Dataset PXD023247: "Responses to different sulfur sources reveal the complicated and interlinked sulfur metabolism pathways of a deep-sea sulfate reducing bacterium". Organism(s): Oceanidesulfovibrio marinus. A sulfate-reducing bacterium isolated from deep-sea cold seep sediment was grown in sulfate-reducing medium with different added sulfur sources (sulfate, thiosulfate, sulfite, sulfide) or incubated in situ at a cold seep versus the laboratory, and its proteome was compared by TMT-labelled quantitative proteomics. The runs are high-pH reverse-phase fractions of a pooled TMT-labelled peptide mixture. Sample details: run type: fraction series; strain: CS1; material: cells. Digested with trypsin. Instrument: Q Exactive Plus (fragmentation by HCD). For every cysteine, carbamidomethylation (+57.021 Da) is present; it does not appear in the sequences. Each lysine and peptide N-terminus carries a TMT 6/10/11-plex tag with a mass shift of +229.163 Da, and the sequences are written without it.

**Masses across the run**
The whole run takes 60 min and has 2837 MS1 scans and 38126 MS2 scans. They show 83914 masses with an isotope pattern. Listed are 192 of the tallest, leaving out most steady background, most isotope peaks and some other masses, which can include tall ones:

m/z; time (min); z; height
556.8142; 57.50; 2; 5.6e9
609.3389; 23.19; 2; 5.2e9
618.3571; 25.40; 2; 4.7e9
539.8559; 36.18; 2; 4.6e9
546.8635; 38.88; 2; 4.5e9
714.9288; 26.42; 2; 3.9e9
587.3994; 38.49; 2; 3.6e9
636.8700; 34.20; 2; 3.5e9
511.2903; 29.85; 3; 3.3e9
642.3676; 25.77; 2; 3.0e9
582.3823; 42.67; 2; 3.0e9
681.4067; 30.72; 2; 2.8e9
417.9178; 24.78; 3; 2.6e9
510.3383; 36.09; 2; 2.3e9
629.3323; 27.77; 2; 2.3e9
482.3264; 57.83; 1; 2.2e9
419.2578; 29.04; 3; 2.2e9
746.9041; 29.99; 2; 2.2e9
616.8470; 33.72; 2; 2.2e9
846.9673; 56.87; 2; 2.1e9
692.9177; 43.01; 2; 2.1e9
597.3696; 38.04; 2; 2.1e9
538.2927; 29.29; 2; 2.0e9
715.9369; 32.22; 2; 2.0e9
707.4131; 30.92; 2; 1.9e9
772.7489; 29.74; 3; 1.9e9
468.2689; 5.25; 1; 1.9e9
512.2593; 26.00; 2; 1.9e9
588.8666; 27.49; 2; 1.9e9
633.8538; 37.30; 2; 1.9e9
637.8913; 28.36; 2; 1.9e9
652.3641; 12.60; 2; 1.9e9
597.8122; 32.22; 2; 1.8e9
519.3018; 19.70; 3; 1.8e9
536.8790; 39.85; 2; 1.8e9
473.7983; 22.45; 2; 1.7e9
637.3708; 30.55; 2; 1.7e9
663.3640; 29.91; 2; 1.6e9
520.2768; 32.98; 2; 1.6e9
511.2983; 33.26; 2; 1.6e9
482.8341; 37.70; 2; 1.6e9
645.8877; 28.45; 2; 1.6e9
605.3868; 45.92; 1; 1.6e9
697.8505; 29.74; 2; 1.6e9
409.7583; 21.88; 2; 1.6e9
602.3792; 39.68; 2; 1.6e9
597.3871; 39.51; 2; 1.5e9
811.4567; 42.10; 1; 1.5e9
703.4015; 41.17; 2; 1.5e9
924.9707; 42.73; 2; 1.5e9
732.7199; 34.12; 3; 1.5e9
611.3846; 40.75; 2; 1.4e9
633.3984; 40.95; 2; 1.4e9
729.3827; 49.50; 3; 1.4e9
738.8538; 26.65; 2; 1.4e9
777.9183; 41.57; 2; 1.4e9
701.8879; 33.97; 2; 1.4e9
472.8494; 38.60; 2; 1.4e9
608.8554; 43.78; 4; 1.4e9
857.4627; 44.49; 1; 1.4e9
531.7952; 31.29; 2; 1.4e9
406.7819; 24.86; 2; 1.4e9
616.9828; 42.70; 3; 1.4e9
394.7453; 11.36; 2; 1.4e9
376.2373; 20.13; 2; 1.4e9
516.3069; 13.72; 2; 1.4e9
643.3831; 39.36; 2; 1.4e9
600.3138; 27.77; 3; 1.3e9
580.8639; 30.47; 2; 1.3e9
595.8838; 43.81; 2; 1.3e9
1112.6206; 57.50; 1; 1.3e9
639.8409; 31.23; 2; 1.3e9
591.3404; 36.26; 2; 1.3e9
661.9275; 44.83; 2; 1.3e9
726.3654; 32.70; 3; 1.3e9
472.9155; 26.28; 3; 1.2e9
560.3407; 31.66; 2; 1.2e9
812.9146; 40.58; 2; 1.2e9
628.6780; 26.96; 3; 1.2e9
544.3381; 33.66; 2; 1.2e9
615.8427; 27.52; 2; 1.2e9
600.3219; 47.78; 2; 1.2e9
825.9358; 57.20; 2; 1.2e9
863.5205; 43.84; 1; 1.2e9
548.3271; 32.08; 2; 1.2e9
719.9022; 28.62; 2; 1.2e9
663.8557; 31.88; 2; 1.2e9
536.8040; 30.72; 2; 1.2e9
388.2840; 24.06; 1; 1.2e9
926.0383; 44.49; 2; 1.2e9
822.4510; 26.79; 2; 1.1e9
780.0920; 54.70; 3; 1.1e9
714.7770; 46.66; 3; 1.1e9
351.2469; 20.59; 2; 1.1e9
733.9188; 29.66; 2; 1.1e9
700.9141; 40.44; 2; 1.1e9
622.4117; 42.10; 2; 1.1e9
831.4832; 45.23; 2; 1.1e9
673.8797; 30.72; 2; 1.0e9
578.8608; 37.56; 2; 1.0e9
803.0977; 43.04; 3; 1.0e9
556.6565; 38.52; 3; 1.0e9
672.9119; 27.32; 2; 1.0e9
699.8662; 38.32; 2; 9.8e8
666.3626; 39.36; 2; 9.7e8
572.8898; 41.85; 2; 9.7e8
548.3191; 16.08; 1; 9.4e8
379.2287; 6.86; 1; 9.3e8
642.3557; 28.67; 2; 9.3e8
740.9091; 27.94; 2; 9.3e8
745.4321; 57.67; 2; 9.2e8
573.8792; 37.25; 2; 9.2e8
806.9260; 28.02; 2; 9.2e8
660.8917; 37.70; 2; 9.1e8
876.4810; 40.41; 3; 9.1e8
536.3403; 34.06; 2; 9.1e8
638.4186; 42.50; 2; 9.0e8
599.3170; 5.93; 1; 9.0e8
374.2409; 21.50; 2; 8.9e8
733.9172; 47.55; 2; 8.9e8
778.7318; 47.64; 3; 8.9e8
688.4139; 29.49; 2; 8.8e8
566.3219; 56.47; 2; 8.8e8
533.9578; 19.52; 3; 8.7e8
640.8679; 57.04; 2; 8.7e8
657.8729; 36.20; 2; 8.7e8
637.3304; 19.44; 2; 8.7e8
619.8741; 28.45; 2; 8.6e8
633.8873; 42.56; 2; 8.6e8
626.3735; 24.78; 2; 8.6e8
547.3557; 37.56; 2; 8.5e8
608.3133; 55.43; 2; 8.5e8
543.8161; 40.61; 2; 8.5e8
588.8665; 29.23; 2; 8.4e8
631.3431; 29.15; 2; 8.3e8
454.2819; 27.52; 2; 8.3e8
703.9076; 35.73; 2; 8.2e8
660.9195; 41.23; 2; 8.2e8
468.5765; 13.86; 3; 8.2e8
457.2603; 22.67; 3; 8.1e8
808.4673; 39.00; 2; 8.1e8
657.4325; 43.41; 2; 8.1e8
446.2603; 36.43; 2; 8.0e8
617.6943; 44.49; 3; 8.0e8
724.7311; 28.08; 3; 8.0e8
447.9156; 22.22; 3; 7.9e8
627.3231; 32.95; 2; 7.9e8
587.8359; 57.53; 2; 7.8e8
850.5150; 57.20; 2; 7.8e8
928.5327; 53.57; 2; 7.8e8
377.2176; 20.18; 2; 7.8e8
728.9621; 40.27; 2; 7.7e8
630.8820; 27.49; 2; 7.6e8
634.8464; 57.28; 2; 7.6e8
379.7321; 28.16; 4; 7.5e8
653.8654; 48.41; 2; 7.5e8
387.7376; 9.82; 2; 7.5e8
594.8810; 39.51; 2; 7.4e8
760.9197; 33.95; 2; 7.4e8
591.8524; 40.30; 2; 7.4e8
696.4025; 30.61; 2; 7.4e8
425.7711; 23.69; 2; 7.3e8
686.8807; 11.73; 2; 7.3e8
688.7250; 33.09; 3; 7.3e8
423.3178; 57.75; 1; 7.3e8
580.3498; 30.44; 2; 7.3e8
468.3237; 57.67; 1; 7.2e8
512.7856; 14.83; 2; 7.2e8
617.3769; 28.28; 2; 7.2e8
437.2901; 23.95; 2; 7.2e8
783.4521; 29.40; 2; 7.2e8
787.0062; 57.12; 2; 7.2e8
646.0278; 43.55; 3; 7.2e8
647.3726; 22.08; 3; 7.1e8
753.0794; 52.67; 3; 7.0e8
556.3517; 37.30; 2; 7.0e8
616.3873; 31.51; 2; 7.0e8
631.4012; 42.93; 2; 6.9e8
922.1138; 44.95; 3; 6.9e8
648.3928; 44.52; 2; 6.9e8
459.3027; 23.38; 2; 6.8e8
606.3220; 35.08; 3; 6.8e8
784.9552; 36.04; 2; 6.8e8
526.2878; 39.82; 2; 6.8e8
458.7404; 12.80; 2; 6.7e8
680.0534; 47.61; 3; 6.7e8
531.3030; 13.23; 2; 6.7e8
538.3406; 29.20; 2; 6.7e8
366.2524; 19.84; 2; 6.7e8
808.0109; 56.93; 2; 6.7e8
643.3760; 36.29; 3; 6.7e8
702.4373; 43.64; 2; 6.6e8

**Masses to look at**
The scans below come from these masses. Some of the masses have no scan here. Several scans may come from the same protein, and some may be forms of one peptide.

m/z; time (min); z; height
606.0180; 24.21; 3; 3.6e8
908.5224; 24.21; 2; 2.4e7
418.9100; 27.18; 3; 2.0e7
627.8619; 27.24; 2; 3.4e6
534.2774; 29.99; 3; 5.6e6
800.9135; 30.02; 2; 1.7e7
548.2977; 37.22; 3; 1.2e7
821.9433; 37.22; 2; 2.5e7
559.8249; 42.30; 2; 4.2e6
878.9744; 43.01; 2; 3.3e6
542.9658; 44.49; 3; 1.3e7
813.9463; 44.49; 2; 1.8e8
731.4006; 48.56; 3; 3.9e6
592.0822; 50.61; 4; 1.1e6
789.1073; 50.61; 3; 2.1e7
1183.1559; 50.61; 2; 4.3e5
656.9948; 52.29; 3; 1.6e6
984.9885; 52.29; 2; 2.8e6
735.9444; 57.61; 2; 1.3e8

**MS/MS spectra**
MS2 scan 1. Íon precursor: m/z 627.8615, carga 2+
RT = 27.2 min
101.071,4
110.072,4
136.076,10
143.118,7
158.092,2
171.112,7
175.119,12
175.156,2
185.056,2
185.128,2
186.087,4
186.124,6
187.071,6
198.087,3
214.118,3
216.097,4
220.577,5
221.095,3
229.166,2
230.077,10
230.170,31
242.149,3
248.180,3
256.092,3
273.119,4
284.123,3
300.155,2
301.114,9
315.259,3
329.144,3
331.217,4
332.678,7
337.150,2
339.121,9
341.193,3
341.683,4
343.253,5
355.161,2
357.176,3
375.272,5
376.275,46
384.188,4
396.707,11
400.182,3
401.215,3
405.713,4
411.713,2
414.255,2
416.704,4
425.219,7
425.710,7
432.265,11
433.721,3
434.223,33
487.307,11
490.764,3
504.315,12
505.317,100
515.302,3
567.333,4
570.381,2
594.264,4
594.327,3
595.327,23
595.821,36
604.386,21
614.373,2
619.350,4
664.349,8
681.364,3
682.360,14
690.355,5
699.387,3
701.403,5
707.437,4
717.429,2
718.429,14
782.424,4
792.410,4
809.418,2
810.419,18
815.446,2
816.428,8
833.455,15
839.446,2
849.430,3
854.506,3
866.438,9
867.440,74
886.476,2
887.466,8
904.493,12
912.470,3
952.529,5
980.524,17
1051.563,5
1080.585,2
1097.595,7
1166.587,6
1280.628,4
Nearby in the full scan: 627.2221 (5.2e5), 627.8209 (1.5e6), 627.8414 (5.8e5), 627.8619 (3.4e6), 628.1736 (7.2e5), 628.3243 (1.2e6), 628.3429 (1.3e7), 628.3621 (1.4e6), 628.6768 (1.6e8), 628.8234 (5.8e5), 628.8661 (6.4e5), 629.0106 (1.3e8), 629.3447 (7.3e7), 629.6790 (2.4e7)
Candidate: ILNHFPER (45%)
What each peak is: Imm-H 110.07 | y1-NH3 158.09 | y1 175.12 | whole tag 230.17 | a1 315.26 | b1 343.25 | y3-NH3 384.19 | y3 401.22 | b3 570.38 | prec-NH3++ 619.35 | b4 707.44 | b5 854.51 | y7 912.47

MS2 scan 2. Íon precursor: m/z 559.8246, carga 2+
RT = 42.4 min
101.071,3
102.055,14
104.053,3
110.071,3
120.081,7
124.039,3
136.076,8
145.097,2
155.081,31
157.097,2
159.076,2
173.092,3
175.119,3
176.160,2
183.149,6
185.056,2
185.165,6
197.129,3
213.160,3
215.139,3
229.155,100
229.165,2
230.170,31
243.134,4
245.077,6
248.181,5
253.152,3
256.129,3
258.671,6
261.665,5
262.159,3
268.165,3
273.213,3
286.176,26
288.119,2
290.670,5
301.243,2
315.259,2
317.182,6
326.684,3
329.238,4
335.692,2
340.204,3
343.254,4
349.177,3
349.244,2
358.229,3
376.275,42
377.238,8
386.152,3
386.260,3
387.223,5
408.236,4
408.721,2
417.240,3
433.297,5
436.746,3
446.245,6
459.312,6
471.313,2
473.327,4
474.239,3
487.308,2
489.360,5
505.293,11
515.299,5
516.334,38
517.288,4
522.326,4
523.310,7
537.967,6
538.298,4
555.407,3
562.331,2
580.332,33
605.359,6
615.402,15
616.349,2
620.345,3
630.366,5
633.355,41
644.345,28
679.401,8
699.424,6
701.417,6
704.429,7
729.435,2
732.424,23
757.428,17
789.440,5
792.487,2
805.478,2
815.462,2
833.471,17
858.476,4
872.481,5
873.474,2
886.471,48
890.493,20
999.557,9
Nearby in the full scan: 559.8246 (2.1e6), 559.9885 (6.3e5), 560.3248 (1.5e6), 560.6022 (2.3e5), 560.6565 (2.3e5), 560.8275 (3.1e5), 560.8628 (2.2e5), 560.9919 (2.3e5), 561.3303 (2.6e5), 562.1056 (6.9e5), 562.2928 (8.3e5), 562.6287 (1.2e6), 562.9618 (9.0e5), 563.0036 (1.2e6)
Candidate: FQQVTGPL (99%)
What each peak is: Imm-Q 101.07 | Imm-F 120.08 | y2 229.16 | whole tag 230.17 | internal TGP 256.13 | y3-H2O 268.17 | y3 286.18 | a1 349.24 | b1 377.24 | y4 387.22 | b2 505.29 | a3 605.36 | b3 633.36 | a4 704.43 | b4 732.42 | a5 805.48 | b5-H2O 815.46 | b5 833.47 | b6-H2O 872.48 | b6-NH3 873.47 | b6 890.49

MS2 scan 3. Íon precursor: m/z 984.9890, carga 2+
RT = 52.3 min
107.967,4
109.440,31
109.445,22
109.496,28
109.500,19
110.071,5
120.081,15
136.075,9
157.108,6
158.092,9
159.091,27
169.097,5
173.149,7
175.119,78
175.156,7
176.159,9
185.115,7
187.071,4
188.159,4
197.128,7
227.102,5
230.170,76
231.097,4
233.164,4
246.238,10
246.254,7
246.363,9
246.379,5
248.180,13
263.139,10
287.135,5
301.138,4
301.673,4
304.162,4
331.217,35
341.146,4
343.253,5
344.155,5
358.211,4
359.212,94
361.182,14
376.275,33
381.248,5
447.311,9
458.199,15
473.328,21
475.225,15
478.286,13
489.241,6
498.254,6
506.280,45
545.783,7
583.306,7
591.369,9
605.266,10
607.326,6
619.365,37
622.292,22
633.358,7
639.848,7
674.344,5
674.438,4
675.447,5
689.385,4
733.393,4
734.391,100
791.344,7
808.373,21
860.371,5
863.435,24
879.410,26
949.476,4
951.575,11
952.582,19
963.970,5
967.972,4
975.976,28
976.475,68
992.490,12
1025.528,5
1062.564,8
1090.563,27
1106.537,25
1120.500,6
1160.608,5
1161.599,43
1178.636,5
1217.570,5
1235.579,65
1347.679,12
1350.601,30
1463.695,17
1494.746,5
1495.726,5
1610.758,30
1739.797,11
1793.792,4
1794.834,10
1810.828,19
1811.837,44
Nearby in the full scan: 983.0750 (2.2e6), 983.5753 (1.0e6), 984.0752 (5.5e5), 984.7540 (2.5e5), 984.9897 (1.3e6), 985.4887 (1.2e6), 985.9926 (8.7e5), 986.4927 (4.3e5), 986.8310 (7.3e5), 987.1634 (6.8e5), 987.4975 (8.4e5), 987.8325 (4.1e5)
Candidate: EFLDENLAWFNGER (99%)
What each peak is: Imm-F 120.08 | y1-H2O 157.11 | y1-NH3 158.09 | Imm-W 159.09 | y1 175.12 | internal GE 187.07 | whole tag 230.17 | y2-NH3 287.14 | y2 304.16 | a1 331.22 | y3-NH3 344.16 | b1 359.21 | y3 361.18 | y4-NH3 458.20 | y4 475.23 | a2 478.29 | b2 506.28 | a3 591.37 | y5-NH3 605.27 | b3 619.37 | y5 622.29 | b4 734.39 | y6-NH3 791.34 | y6 808.37 | b5 863.44 | y7 879.41 | prec-H2O++ 975.98 | prec-NH3++ 976.48 | y8 992.49 | a7 1062.56 | b7 1090.56 | y9 1106.54 | b8 1161.60 | y10-H2O 1217.57 | y10 1235.58 | b9 1347.68 | y11 1350.60 | y12 1463.70 | b10 1494.75 | y13 1610.76

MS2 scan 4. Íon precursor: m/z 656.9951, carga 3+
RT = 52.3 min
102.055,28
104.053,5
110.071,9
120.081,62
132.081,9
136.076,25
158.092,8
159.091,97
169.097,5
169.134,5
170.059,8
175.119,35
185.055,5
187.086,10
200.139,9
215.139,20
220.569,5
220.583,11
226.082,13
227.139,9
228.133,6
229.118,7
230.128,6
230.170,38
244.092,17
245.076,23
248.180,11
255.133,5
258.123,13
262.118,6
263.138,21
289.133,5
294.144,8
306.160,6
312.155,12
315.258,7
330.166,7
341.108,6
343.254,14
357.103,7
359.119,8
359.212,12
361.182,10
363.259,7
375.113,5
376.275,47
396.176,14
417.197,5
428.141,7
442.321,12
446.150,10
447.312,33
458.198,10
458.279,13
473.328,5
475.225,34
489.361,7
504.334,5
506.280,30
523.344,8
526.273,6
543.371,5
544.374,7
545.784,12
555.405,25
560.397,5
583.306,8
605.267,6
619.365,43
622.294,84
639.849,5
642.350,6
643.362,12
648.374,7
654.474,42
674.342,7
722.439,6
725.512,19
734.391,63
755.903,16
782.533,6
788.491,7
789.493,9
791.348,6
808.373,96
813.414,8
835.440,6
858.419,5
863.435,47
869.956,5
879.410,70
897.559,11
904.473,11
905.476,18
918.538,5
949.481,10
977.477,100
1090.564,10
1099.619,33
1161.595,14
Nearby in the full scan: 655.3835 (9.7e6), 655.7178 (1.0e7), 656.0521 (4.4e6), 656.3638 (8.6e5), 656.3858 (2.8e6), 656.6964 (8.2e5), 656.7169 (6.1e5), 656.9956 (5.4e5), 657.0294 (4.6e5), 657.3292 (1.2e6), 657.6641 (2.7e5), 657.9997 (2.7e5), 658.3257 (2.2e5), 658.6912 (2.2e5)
Same neutral mass as scan 3, in a different charge state and at about the same time. The peaks in common include scan 3's b7, b8, y1, y3, y4, y5, y6 and y7.
Candidate: EFLDENLAWFNGER (99%)
What each peak is: Imm-E 102.06 | Imm-F 120.08 | y1-NH3 158.09 | Imm-W 159.09 | y1 175.12 | internal NL-CO 200.14 | internal EN-H2O 226.08 | internal NL 228.13 | internal LD 229.12 | internal AW-CO 230.13 | whole tag 230.17 | internal EN 244.09 | internal DE 245.08 | internal AW 258.12 | internal FN 262.12 | internal DEN-H2O 341.11 | internal DEN 359.12 | b1 359.21 | y3 361.18 | y6-NH3++ 396.18 | y4-NH3 458.20 | y4 475.23 | b2 506.28 | y5-NH3 605.27 | b3 619.37 | y5 622.29 | b4 734.39 | y6-NH3 791.35 | y6 808.37 | a5 835.44 | b5 863.44 | y7 879.41 | a6 949.48 | b6 977.48 | b7 1090.56 | b8 1161.60

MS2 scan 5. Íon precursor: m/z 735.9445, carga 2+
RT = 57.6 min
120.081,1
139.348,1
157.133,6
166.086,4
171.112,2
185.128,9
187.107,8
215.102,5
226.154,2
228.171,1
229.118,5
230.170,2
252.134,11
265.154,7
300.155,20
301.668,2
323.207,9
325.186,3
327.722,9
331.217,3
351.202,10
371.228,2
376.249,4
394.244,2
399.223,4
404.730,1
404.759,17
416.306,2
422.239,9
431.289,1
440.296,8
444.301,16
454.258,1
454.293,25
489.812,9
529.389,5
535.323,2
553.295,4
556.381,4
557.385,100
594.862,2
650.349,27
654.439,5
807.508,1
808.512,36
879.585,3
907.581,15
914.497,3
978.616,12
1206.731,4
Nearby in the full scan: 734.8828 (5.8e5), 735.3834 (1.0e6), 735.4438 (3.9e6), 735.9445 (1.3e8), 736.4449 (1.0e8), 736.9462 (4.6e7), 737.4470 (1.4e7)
Candidate: TLLPPGVALDVF (99%)
What each peak is: Imm-F 120.08 | internal AL-CO 157.13 | y1 166.09 | internal VA 171.11 | internal AL 185.13 | internal DV-CO 187.11 | internal DV 215.10 | internal LD 229.12 | whole tag 230.17 | internal PPG 252.13 | y2 265.15 | internal ALD 300.16 | internal PGVA 325.19 | b1 331.22 | internal PPGV 351.20 | internal VALD 399.22 | a2 416.31 | internal PPGVA 422.24 | b2 444.30 | a3 529.39 | internal PPGVAL 535.32 | internal PGVALD 553.30 | b3 557.39 | b4 654.44 | b6 808.51 | a7 879.59 | b7 907.58 | y9 914.50 | b8 978.62 | b10 1206.73

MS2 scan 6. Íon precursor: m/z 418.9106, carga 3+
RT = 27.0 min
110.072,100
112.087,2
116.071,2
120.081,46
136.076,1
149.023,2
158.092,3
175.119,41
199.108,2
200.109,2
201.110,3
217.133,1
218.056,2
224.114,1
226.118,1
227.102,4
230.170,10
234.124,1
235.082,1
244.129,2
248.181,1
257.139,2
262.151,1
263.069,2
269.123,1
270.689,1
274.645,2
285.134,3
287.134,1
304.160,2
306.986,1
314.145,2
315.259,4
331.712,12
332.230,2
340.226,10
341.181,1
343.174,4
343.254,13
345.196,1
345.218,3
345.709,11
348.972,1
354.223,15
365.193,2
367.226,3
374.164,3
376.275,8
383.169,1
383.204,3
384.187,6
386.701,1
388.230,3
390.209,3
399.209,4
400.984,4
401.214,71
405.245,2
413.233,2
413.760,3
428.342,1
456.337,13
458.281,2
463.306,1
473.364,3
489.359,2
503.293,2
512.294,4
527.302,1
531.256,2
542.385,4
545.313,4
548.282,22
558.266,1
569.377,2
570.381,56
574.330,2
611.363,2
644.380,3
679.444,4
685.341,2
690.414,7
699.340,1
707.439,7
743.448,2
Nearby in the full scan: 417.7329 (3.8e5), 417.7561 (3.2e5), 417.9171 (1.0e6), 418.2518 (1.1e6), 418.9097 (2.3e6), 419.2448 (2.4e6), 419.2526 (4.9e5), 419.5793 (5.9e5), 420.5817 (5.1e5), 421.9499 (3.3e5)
Candidate: ILNHFPER (99%)
What each peak is: Imm-H 110.07 | Imm-R-NH3 112.09 | Imm-F 120.08 | y1-NH3 158.09 | y1 175.12 | internal PE-CO 199.11 | y3++ 201.11 | internal PE 227.10 | whole tag 230.17 | internal HF-CO 257.14 | y4++ 274.65 | internal HF 285.13 | y2-NH3 287.13 | y2 304.16 | a1 315.26 | y5++ 343.17 | b1 343.25 | b4-H2O++ 345.22 | b4-NH3++ 345.71 | b4++ 354.22 | internal LNH 365.19 | y3-H2O 383.20 | y3-NH3 384.19 | y3 401.21 | prec-NH3+++ 413.23 | a2 428.34 | b2 456.34 | y4-NH3 531.26 | a3 542.39 | y4 548.28 | b3 570.38 | a4 679.44 | y5 685.34 | b4-NH3 690.41 | b4 707.44

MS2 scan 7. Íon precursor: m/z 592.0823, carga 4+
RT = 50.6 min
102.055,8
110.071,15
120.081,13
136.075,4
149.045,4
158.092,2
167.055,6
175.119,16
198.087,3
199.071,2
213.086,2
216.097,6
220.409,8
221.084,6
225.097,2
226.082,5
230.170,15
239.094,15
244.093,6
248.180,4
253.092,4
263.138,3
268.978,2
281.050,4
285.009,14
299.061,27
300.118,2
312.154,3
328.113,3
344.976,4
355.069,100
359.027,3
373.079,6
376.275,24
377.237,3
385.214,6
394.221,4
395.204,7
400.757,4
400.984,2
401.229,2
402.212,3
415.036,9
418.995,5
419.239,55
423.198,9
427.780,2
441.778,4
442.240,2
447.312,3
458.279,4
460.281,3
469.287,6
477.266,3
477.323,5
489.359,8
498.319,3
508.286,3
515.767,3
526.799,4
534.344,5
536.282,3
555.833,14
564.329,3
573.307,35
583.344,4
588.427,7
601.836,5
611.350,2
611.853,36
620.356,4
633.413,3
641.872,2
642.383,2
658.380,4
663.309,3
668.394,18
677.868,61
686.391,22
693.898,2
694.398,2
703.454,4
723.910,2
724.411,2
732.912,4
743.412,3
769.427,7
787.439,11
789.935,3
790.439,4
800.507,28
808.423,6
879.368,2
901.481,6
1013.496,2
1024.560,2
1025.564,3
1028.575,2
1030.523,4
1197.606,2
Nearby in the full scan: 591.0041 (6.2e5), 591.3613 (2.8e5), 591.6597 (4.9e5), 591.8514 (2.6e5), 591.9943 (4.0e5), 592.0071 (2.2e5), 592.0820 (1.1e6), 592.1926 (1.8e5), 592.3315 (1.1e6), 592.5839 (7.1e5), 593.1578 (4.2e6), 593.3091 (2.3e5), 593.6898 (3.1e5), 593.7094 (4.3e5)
Candidate: LDDLTNELGLDHPDVIK (99%)
What each peak is: Imm-E 102.06 | Imm-H 110.07 | whole tag 230.17 | internal PDV 312.15 | y1 376.28 | y5++ 400.76 | internal GLDH 423.20 | b2 458.28 | y6-H2O++ 460.28 | y6++ 469.29 | y2 489.36 | y7++ 526.80 | b3 573.31 | y8++ 583.34 | y3 588.43 | y9++ 611.85 | y10++ 668.39 | b4 686.39 | y4 703.45 | y11-H2O++ 723.91 | y11-H2O++ isotope 724.41 | y11++ 732.91 | b5-H2O 769.43 | b5 787.44 | y12++ 789.94 | y12++ isotope 790.44 | y5 800.51 | b6 901.48 | b7-NH3 1013.50 | b7 1030.52

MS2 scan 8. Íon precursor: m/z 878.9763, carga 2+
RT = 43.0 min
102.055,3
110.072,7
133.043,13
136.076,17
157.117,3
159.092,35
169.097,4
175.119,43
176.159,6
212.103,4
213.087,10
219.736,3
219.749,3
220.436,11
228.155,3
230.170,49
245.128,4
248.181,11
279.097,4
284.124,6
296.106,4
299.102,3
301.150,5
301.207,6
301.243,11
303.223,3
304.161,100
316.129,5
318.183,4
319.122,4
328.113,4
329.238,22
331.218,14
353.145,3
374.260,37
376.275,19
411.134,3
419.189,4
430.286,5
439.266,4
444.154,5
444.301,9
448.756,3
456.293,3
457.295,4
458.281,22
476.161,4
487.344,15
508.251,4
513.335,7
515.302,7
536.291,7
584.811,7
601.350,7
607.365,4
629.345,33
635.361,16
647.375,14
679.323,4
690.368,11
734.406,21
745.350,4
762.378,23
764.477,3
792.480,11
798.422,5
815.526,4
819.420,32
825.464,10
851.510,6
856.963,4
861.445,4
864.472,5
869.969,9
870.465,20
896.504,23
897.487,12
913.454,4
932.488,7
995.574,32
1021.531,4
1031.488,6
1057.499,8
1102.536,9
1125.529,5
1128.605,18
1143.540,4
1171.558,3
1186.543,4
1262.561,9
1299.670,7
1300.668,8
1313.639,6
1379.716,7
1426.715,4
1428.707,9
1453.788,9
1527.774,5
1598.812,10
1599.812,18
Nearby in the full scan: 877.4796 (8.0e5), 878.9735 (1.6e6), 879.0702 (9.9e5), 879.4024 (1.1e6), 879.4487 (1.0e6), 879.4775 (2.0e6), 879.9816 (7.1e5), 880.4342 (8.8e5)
Candidate: VEGNPVAVPFVDER (99%)
What each peak is: Imm-E 102.06 | y1 175.12 | whole tag 230.17 | a1 301.24 | y2 304.16 | b1 329.24 | y3 419.19 | a2 430.29 | b2 458.28 | b3 515.30 | a4 601.35 | b4 629.35 | y6-NH3 745.35 | y6 762.38 | b6 825.46 | y7 861.45 | prec-H2O++ 869.97 | prec-NH3++ 870.47 | b7 896.50 | y8 932.49 | b8 995.57 | y10 1128.61 | y12 1299.67 | y12 isotope 1300.67 | y13 1428.71 | b12 1453.79

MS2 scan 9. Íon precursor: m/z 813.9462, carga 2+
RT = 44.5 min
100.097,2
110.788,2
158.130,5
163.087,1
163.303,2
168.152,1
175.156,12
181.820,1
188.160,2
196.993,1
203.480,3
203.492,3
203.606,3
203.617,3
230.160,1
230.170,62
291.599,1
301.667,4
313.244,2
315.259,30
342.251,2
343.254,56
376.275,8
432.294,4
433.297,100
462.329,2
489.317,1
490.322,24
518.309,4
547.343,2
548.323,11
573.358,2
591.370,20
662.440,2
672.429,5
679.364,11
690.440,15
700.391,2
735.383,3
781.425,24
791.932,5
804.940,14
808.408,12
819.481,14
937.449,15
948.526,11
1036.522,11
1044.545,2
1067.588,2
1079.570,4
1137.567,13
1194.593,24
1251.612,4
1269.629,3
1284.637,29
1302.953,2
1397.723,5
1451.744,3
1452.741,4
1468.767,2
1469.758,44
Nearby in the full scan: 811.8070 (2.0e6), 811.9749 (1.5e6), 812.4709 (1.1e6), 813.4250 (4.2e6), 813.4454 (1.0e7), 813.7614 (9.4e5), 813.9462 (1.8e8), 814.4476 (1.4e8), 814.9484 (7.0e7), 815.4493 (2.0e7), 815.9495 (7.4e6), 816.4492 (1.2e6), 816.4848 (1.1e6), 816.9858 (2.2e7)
Candidate: IFTVEEMDGK (99%)
What each peak is: whole tag 230.17 | a1 315.26 | b1 343.25 | y1 376.28 | y2 433.30 | a2 462.33 | b2 490.32 | y3 548.32 | b3-H2O 573.36 | b3 591.37 | a4 662.44 | b4-H2O 672.43 | y4 679.36 | b4 690.44 | prec-H2O++ 804.94 | y5 808.41 | b5 819.48 | y6 937.45 | b6 948.53 | y7 1036.52 | b7 1079.57 | y8 1137.57 | b8 1194.59 | b9 1251.61 | y9 1284.64

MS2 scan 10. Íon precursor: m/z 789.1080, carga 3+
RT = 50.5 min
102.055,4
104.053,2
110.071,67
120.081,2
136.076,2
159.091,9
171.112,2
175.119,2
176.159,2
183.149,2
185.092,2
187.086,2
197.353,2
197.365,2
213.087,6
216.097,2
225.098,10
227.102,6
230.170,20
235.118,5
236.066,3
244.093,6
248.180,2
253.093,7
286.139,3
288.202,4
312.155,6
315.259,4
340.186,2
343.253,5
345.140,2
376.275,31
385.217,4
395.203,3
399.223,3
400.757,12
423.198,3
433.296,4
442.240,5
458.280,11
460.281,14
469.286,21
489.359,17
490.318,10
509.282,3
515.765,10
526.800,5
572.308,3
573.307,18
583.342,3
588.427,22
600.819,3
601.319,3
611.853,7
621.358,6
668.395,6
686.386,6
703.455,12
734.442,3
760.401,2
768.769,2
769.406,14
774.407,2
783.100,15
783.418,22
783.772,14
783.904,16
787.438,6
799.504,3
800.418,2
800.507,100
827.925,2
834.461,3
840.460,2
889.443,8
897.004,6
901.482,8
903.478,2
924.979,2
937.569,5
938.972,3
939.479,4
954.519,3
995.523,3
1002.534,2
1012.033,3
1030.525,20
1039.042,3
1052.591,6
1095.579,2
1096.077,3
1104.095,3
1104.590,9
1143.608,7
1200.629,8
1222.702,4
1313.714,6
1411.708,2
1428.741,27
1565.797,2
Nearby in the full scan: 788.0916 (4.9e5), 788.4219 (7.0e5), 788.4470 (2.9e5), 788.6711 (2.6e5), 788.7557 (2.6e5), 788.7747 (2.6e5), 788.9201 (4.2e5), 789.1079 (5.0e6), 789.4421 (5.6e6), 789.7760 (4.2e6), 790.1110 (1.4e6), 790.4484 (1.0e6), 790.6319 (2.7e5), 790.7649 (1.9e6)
Same neutral mass as scan 7, at another charge and at about the same time. Shared peaks include scan 7's y4, y5, y5++, y6++, y7++, y8++, y9++ and y10++.
Candidate: LDDLTNELGLDHPDVIK (99%)
What each peak is: Imm-E 102.06 | Imm-H 110.07 | internal LG 171.11 | internal PD-CO 185.09 | internal PD 213.09 | internal TN 216.10 | internal DH-CO 225.10 | whole tag 230.17 | internal HP 235.12 | internal NE 244.09 | internal DH 253.09 | internal GLD 286.14 | internal PDV 312.16 | a1 315.26 | b1 343.25 | internal TNE 345.14 | y1 376.28 | internal LGLD 399.22 | y5++ 400.76 | internal GLDH 423.20 | b2 458.28 | y6-H2O++ 460.28 | y6++ 469.29 | y2 489.36 | y7++ 526.80 | b3 573.31 | y8++ 583.34 | y3 588.43 | y9++ 611.85 | y10++ 668.40 | b4 686.39 | y4 703.46 | prec-H2O+++ 783.10 | b5 787.44 | y5 800.51 | y13++ 840.46 | b14++ 889.44 | y14++ 897.00 | b6 901.48 | y6 937.57 | b15++ 938.97 | b15++ isotope 939.48 | y15++ 954.52 | b16++ 995.52 | a7 1002.53 | y16++ 1012.03 | b7 1030.53 | y7 1052.59 | b8 1143.61 | b9 1200.63 | y9 1222.70 | b10 1313.71 | b11-NH3 1411.71 | b11 1428.74 | b12 1565.80

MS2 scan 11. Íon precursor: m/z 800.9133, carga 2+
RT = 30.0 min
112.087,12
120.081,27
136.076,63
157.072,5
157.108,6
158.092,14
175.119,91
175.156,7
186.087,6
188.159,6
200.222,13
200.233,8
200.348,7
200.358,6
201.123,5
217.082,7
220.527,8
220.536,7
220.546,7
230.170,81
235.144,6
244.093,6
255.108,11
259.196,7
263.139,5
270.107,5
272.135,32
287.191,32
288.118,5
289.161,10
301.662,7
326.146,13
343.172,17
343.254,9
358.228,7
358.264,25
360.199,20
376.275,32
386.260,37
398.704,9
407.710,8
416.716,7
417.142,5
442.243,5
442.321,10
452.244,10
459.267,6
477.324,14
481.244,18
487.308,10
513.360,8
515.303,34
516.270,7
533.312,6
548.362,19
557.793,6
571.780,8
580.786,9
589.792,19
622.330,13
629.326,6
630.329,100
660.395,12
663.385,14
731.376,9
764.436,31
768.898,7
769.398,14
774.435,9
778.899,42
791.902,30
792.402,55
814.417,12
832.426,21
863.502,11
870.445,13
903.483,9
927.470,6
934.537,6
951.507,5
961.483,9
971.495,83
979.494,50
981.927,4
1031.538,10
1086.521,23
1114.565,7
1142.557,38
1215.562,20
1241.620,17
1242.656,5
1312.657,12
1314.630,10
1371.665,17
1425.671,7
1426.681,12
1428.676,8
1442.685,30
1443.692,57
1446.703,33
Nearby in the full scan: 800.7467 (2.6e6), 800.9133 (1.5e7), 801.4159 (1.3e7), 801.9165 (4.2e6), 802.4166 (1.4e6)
Candidate: GVEDTTFYVANR (99%)
What each peak is: Imm-R-NH3 112.09 | Imm-F 120.08 | Imm-Y 136.08 | y1-H2O 157.11 | y1-NH3 158.09 | y1 175.12 | internal AN 186.09 | internal DT 217.08 | whole tag 230.17 | internal YV-CO 235.14 | a1 259.20 | internal YV 263.14 | y2-NH3 272.14 | b1 287.19 | y2 289.16 | y3-NH3 343.17 | a2 358.26 | y3 360.20 | b2 386.26 | y4-NH3 442.24 | y4 459.27 | internal FYVA 481.24 | a3 487.31 | b3 515.30 | y5 622.33 | b4 630.33 | b5 731.38 | y6 769.40 | prec-H2O++ 791.90 | prec-NH3++ 792.40 | b6-H2O 814.42 | b6 832.43 | y7 870.45 | b7-H2O 961.48 | y8 971.50 | b7 979.49 | y9 1086.52 | a8 1114.57 | b8 1142.56 | y10 1215.56 | b9 1241.62 | b10 1312.66 | y11 1314.63

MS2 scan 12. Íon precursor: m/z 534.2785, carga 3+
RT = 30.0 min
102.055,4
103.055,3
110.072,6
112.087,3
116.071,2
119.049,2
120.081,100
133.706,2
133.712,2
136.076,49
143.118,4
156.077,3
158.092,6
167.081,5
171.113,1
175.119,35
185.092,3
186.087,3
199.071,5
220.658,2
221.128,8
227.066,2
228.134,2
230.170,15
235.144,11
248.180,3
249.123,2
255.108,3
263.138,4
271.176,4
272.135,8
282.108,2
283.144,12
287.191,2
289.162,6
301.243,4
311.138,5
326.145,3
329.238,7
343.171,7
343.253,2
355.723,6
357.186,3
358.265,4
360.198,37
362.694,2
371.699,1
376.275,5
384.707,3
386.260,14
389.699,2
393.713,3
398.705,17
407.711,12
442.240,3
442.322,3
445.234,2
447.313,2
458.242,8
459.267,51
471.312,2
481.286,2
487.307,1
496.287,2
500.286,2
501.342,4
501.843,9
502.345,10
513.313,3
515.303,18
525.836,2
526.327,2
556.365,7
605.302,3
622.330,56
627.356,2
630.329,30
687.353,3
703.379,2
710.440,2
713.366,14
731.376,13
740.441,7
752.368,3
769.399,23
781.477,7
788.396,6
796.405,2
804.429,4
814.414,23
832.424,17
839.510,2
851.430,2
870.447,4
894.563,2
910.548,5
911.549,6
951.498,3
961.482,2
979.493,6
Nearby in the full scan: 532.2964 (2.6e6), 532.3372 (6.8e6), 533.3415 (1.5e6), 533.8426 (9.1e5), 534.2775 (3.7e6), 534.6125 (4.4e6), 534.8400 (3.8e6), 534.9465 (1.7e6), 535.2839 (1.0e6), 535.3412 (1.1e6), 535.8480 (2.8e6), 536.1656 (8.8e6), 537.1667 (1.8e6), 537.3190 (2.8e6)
The same neutral mass as scan 11, in a different charge state and at about the same time. Shared peaks include that scan's b7, y1, y2, y3, y4, y5, y6 and y7.
Candidate: GVEDTTFYVANR (99%)
What each peak is: Imm-E 102.06 | Imm-R-NH3 112.09 | Imm-F 120.08 | Imm-Y 136.08 | internal VA-CO 143.12 | y1-NH3 158.09 | internal VA 171.11 | y1 175.12 | internal AN 186.09 | internal TF-CO 221.13 | whole tag 230.17 | internal YV-CO 235.14 | internal TF 249.12 | internal YV 263.14 | y2-NH3 272.14 | internal FY-CO 283.14 | b1 287.19 | y2 289.16 | internal FY 311.14 | y3-NH3 343.17 | a2 358.27 | y3 360.20 | b2 386.26 | y4-NH3 442.24 | y4 459.27 | a3 487.31 | b3 515.30 | y5-NH3 605.30 | y5 622.33 | b4 630.33 | a5 703.38 | b5-H2O 713.37 | b5 731.38 | y6-NH3 752.37 | y6 769.40 | a6 804.43 | b6-H2O 814.41 | b6 832.42 | y7 870.45 | a7 951.50 | b7-H2O 961.48 | b7 979.49
Apparently also in the isolation window: VINPGALR, 2+, precursor 534.84. Ions: b2 442.32 | y5 513.31 | b3 556.37 | y6 627.36 | b5 710.44 | y7 740.44 | b6 781.48 | b7 894.56

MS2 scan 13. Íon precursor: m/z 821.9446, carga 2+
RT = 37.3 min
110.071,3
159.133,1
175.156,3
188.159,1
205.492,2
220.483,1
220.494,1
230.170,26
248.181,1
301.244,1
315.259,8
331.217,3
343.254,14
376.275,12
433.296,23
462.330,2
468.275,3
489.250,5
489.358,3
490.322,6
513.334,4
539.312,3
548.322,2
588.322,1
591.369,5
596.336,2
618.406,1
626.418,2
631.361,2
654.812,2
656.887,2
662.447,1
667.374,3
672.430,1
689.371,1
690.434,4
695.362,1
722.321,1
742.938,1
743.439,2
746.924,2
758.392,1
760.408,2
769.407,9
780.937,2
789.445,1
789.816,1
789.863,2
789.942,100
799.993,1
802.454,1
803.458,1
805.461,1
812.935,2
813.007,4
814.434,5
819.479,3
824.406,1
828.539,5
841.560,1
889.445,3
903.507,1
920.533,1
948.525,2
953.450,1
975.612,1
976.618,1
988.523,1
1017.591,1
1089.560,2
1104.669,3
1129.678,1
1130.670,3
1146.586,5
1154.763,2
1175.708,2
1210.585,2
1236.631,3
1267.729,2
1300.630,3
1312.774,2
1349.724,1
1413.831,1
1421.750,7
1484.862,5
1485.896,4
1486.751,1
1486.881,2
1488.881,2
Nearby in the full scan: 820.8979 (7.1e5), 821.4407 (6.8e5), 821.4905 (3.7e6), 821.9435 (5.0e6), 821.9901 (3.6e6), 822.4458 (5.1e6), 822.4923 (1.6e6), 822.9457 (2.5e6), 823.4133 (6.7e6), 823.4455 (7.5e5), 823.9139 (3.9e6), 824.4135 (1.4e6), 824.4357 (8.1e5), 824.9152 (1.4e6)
Compared with scan 9, this peptide measures about 16.00 Da heavier. Shared peaks include that scan's b2, b3, b4, b5, b6, y1, y2 and y3. Moved by the same mass: that scan's b8 to 1210.59, y4 to 695.36, y5 to 824.41, y6 to 953.45, y9 to 1300.63.
Candidate: IFTVEEM[+15.9949]DGK (99%)
What each peak is: whole tag 230.17 | a1 315.26 | b1 343.25 | y1 376.28 | y2 433.30 | a2 462.33 | b2 490.32 | y3 548.32 | b3 591.37 | y4-CH4SO 631.36 | a4 662.45 | b4-H2O 672.43 | b4 690.43 | y4 695.36 | y5-CH4SO 760.41 | prec-CH4SO++ 789.94 | prec-H2O++ 812.94 | b5 819.48 | y5 824.41 | y6-CH4SO 889.45 | a6 920.53 | b6 948.53 | y6 953.45 | y8-CH4SO 1089.56 | b8-CH4SO 1146.59 | b8 1210.59 | y9-CH4SO 1236.63 | y9 1300.63
Apparently also in the isolation window: GSDVTLTILHK, 2+, precursor 821.50. Ions: b3 489.25 | y2 513.33 | b4 588.32 | y3 626.42 | b6 802.45

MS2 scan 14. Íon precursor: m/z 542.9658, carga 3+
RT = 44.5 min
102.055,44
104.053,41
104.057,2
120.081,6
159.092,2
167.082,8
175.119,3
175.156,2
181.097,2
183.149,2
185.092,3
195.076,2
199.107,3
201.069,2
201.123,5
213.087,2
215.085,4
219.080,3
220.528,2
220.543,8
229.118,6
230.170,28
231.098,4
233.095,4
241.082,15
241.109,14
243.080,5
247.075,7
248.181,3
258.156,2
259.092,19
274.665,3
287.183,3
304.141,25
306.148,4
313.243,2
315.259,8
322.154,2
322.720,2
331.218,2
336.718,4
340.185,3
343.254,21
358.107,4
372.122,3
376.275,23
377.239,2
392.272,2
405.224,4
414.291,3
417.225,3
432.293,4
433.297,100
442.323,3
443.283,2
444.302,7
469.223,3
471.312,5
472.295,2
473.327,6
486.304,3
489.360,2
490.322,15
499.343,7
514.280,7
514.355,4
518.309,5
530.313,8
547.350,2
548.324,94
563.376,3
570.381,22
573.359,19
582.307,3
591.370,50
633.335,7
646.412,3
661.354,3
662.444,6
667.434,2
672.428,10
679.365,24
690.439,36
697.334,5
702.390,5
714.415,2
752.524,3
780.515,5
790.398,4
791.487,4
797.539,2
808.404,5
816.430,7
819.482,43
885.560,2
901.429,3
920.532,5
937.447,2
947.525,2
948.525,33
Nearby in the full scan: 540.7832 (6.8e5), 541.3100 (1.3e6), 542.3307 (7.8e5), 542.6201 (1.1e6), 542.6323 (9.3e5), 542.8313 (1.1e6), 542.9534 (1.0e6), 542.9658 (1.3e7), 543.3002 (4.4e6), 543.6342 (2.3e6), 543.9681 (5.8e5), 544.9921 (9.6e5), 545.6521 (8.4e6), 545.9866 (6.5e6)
Same neutral mass as scan 9, in a different charge state and at about the same time. The peaks in common include that scan's b5, b6, y1, y2, y3, y4, y5 and y6.
Candidate: IFTVEEMDGK (99%)
What each peak is: Imm-E 102.06 | Imm-M 104.05 | Imm-F 120.08 | internal TV 201.12 | internal MD-CO 219.08 | internal VE 229.12 | whole tag 230.17 | internal EE-CO 231.10 | internal EE-H2O 241.08 | internal MD 247.08 | internal EE 259.09 | y3++ 274.67 | a1 315.26 | y4++ 340.19 | b1 343.25 | y1 376.28 | y2 433.30 | b2 490.32 | y3-H2O 530.31 | y3 548.32 | a3 563.38 | b3-H2O 573.36 | b3 591.37 | y4-H2O 661.35 | a4 662.44 | b4-H2O 672.43 | y4 679.37 | b4 690.44 | y5-H2O 790.40 | a5 791.49 | y5 808.40 | b5 819.48 | a6 920.53 | y6 937.45 | b6 948.53

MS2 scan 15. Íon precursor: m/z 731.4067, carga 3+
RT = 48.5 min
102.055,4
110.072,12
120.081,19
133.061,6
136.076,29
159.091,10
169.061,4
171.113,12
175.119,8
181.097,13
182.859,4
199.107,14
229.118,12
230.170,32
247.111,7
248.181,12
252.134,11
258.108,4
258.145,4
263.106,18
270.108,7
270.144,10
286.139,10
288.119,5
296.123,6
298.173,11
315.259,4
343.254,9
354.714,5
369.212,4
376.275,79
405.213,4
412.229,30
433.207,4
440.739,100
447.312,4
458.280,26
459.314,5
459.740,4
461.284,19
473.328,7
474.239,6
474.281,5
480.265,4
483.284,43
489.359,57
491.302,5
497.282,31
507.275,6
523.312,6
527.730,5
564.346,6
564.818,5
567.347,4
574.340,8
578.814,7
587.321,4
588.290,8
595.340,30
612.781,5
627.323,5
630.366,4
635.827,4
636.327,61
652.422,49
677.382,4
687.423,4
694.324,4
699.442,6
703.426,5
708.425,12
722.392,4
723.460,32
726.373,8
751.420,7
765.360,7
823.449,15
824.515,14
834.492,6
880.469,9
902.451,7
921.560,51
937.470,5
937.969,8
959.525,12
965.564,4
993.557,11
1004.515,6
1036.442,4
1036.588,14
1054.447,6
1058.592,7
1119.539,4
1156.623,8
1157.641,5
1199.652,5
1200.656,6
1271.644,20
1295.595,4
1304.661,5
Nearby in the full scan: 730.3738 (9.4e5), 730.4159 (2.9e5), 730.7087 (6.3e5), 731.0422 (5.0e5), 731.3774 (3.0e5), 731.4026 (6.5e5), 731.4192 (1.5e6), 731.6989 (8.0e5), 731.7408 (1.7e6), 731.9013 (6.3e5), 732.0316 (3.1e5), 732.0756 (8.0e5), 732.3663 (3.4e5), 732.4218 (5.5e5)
Candidate: IDHIDGLYDPTAYLK (99%)
What each peak is: Imm-H 110.07 | Imm-Y 136.08 | internal GL 171.11 | internal PT-H2O 181.10 | internal PT 199.11 | internal ID 229.12 | whole tag 230.17 | internal PTA-H2O 252.13 | internal PTA 270.14 | internal IDG 286.14 | b3++ 298.17 | a1 315.26 | b1 343.25 | b4++ 354.71 | y1 376.28 | b5++ 412.23 | internal PTAY 433.21 | b6++ 440.74 | b2 458.28 | y6++ 461.28 | y2 489.36 | b7++ 497.28 | a3 567.35 | b8++ 578.81 | b3 595.34 | b9-H2O++ 627.32 | b9++ 636.33 | y3 652.42 | b4 708.43 | y4 723.46 | b11-H2O++ 726.37 | b5 823.45 | b6 880.47 | y6 921.56 | a7 965.56 | b7 993.56 | y7 1036.59 | b8 1156.62 | y8 1199.65 | y8 isotope 1200.66 | b9 1271.64

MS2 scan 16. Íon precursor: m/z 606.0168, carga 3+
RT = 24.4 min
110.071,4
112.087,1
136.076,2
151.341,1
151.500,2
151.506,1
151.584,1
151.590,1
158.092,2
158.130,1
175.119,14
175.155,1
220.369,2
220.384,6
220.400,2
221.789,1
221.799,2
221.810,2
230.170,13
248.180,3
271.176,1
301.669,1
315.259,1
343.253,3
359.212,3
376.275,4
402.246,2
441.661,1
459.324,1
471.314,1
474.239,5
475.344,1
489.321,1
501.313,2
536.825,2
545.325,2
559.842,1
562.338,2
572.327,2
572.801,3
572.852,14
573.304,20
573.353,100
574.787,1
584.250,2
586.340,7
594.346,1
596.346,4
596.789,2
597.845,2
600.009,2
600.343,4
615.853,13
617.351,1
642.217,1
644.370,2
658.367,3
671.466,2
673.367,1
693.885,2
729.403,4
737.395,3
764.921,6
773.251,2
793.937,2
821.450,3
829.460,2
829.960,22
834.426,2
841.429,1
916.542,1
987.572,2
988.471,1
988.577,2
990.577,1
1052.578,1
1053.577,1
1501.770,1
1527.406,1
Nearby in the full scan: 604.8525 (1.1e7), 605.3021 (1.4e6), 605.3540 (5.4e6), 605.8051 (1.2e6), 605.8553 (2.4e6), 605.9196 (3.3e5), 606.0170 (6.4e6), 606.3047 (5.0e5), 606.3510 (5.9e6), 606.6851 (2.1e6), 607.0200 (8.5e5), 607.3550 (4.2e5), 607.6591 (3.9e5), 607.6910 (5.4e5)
Candidate: LQDKENEAAALR (99%)
What each peak is: Imm-R-NH3 112.09 | y1-NH3 158.09 | y1 175.12 | whole tag 230.17 | y2-NH3 271.18 | a1 315.26 | b1 343.25 | b2 471.31 | y5 501.31 | b5++ 536.83 | b3 586.34 | prec-H2O+++ 600.01 | prec-NH3+++ 600.34 | y9++ 615.85 | b7++ 658.37 | y10++ 673.37 | b8++ 693.89 | b9++ 729.40 | y11++ 737.40 | b10++ 764.92

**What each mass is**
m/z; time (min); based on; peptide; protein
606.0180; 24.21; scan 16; LQDKENEAAALR; DUF6651 domain-containing protein (A0ABX6NA59)
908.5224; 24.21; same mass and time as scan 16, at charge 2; LQDKENEAAALR; DUF6651 domain-containing protein (A0ABX6NA59)
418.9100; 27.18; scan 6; ILNHFPER; DUF6651 domain-containing protein (A0ABX6NA59)
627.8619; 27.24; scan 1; ILNHFPER (only a guess); DUF6651 domain-containing protein (A0ABX6NA59), if the peptide is right
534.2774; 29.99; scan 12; GVEDTTFYVANR; treY
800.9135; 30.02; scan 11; GVEDTTFYVANR; treY
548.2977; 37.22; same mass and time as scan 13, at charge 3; IFTVEEM[+15.9949]DGK; DUF6651 domain-containing protein (A0ABX6NA59)
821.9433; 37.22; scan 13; IFTVEEM[+15.9949]DGK; DUF6651 domain-containing protein (A0ABX6NA59)
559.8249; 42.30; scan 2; FQQVTGPL; treY
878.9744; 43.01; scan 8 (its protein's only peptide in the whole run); VEGNPVAVPFVDER; 4Fe-4S binding protein (A0ABX6NJ06) (rests on one peptide)
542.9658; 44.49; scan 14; IFTVEEMDGK; DUF6651 domain-containing protein (A0ABX6NA59)
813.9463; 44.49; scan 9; IFTVEEMDGK; DUF6651 domain-containing protein (A0ABX6NA59)
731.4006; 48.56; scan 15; IDHIDGLYDPTAYLK; treY
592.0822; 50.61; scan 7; LDDLTNELGLDHPDVIK; treY
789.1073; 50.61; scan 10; LDDLTNELGLDHPDVIK; treY
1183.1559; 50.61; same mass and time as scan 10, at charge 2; LDDLTNELGLDHPDVIK; treY
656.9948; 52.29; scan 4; EFLDENLAWFNGER; treY
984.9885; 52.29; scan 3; EFLDENLAWFNGER; treY
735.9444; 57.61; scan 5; TLLPPGVALDVF; DUF6651 domain-containing protein (A0ABX6NA59)

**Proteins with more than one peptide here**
- Scans 2, 3, 4, 7, 10, 11, 12 and 15: 5 peptides of Malto-oligosyltrehalose synthase (treY, A0ABX6NFD4). These scans cover residues 185-201, 245-258, 333-347, 539-546 and 550-561 of its 934 residues.
- Scans 5, 6, 9, 13, 14 and 16: 4 peptides of DUF6651 domain-containing protein (E8L03_00410, A0ABX6NA59). These scans cover residues 34-45, 126-137, 140-149 and 182-189 of its 239 residues. Scan 1 may belong here too.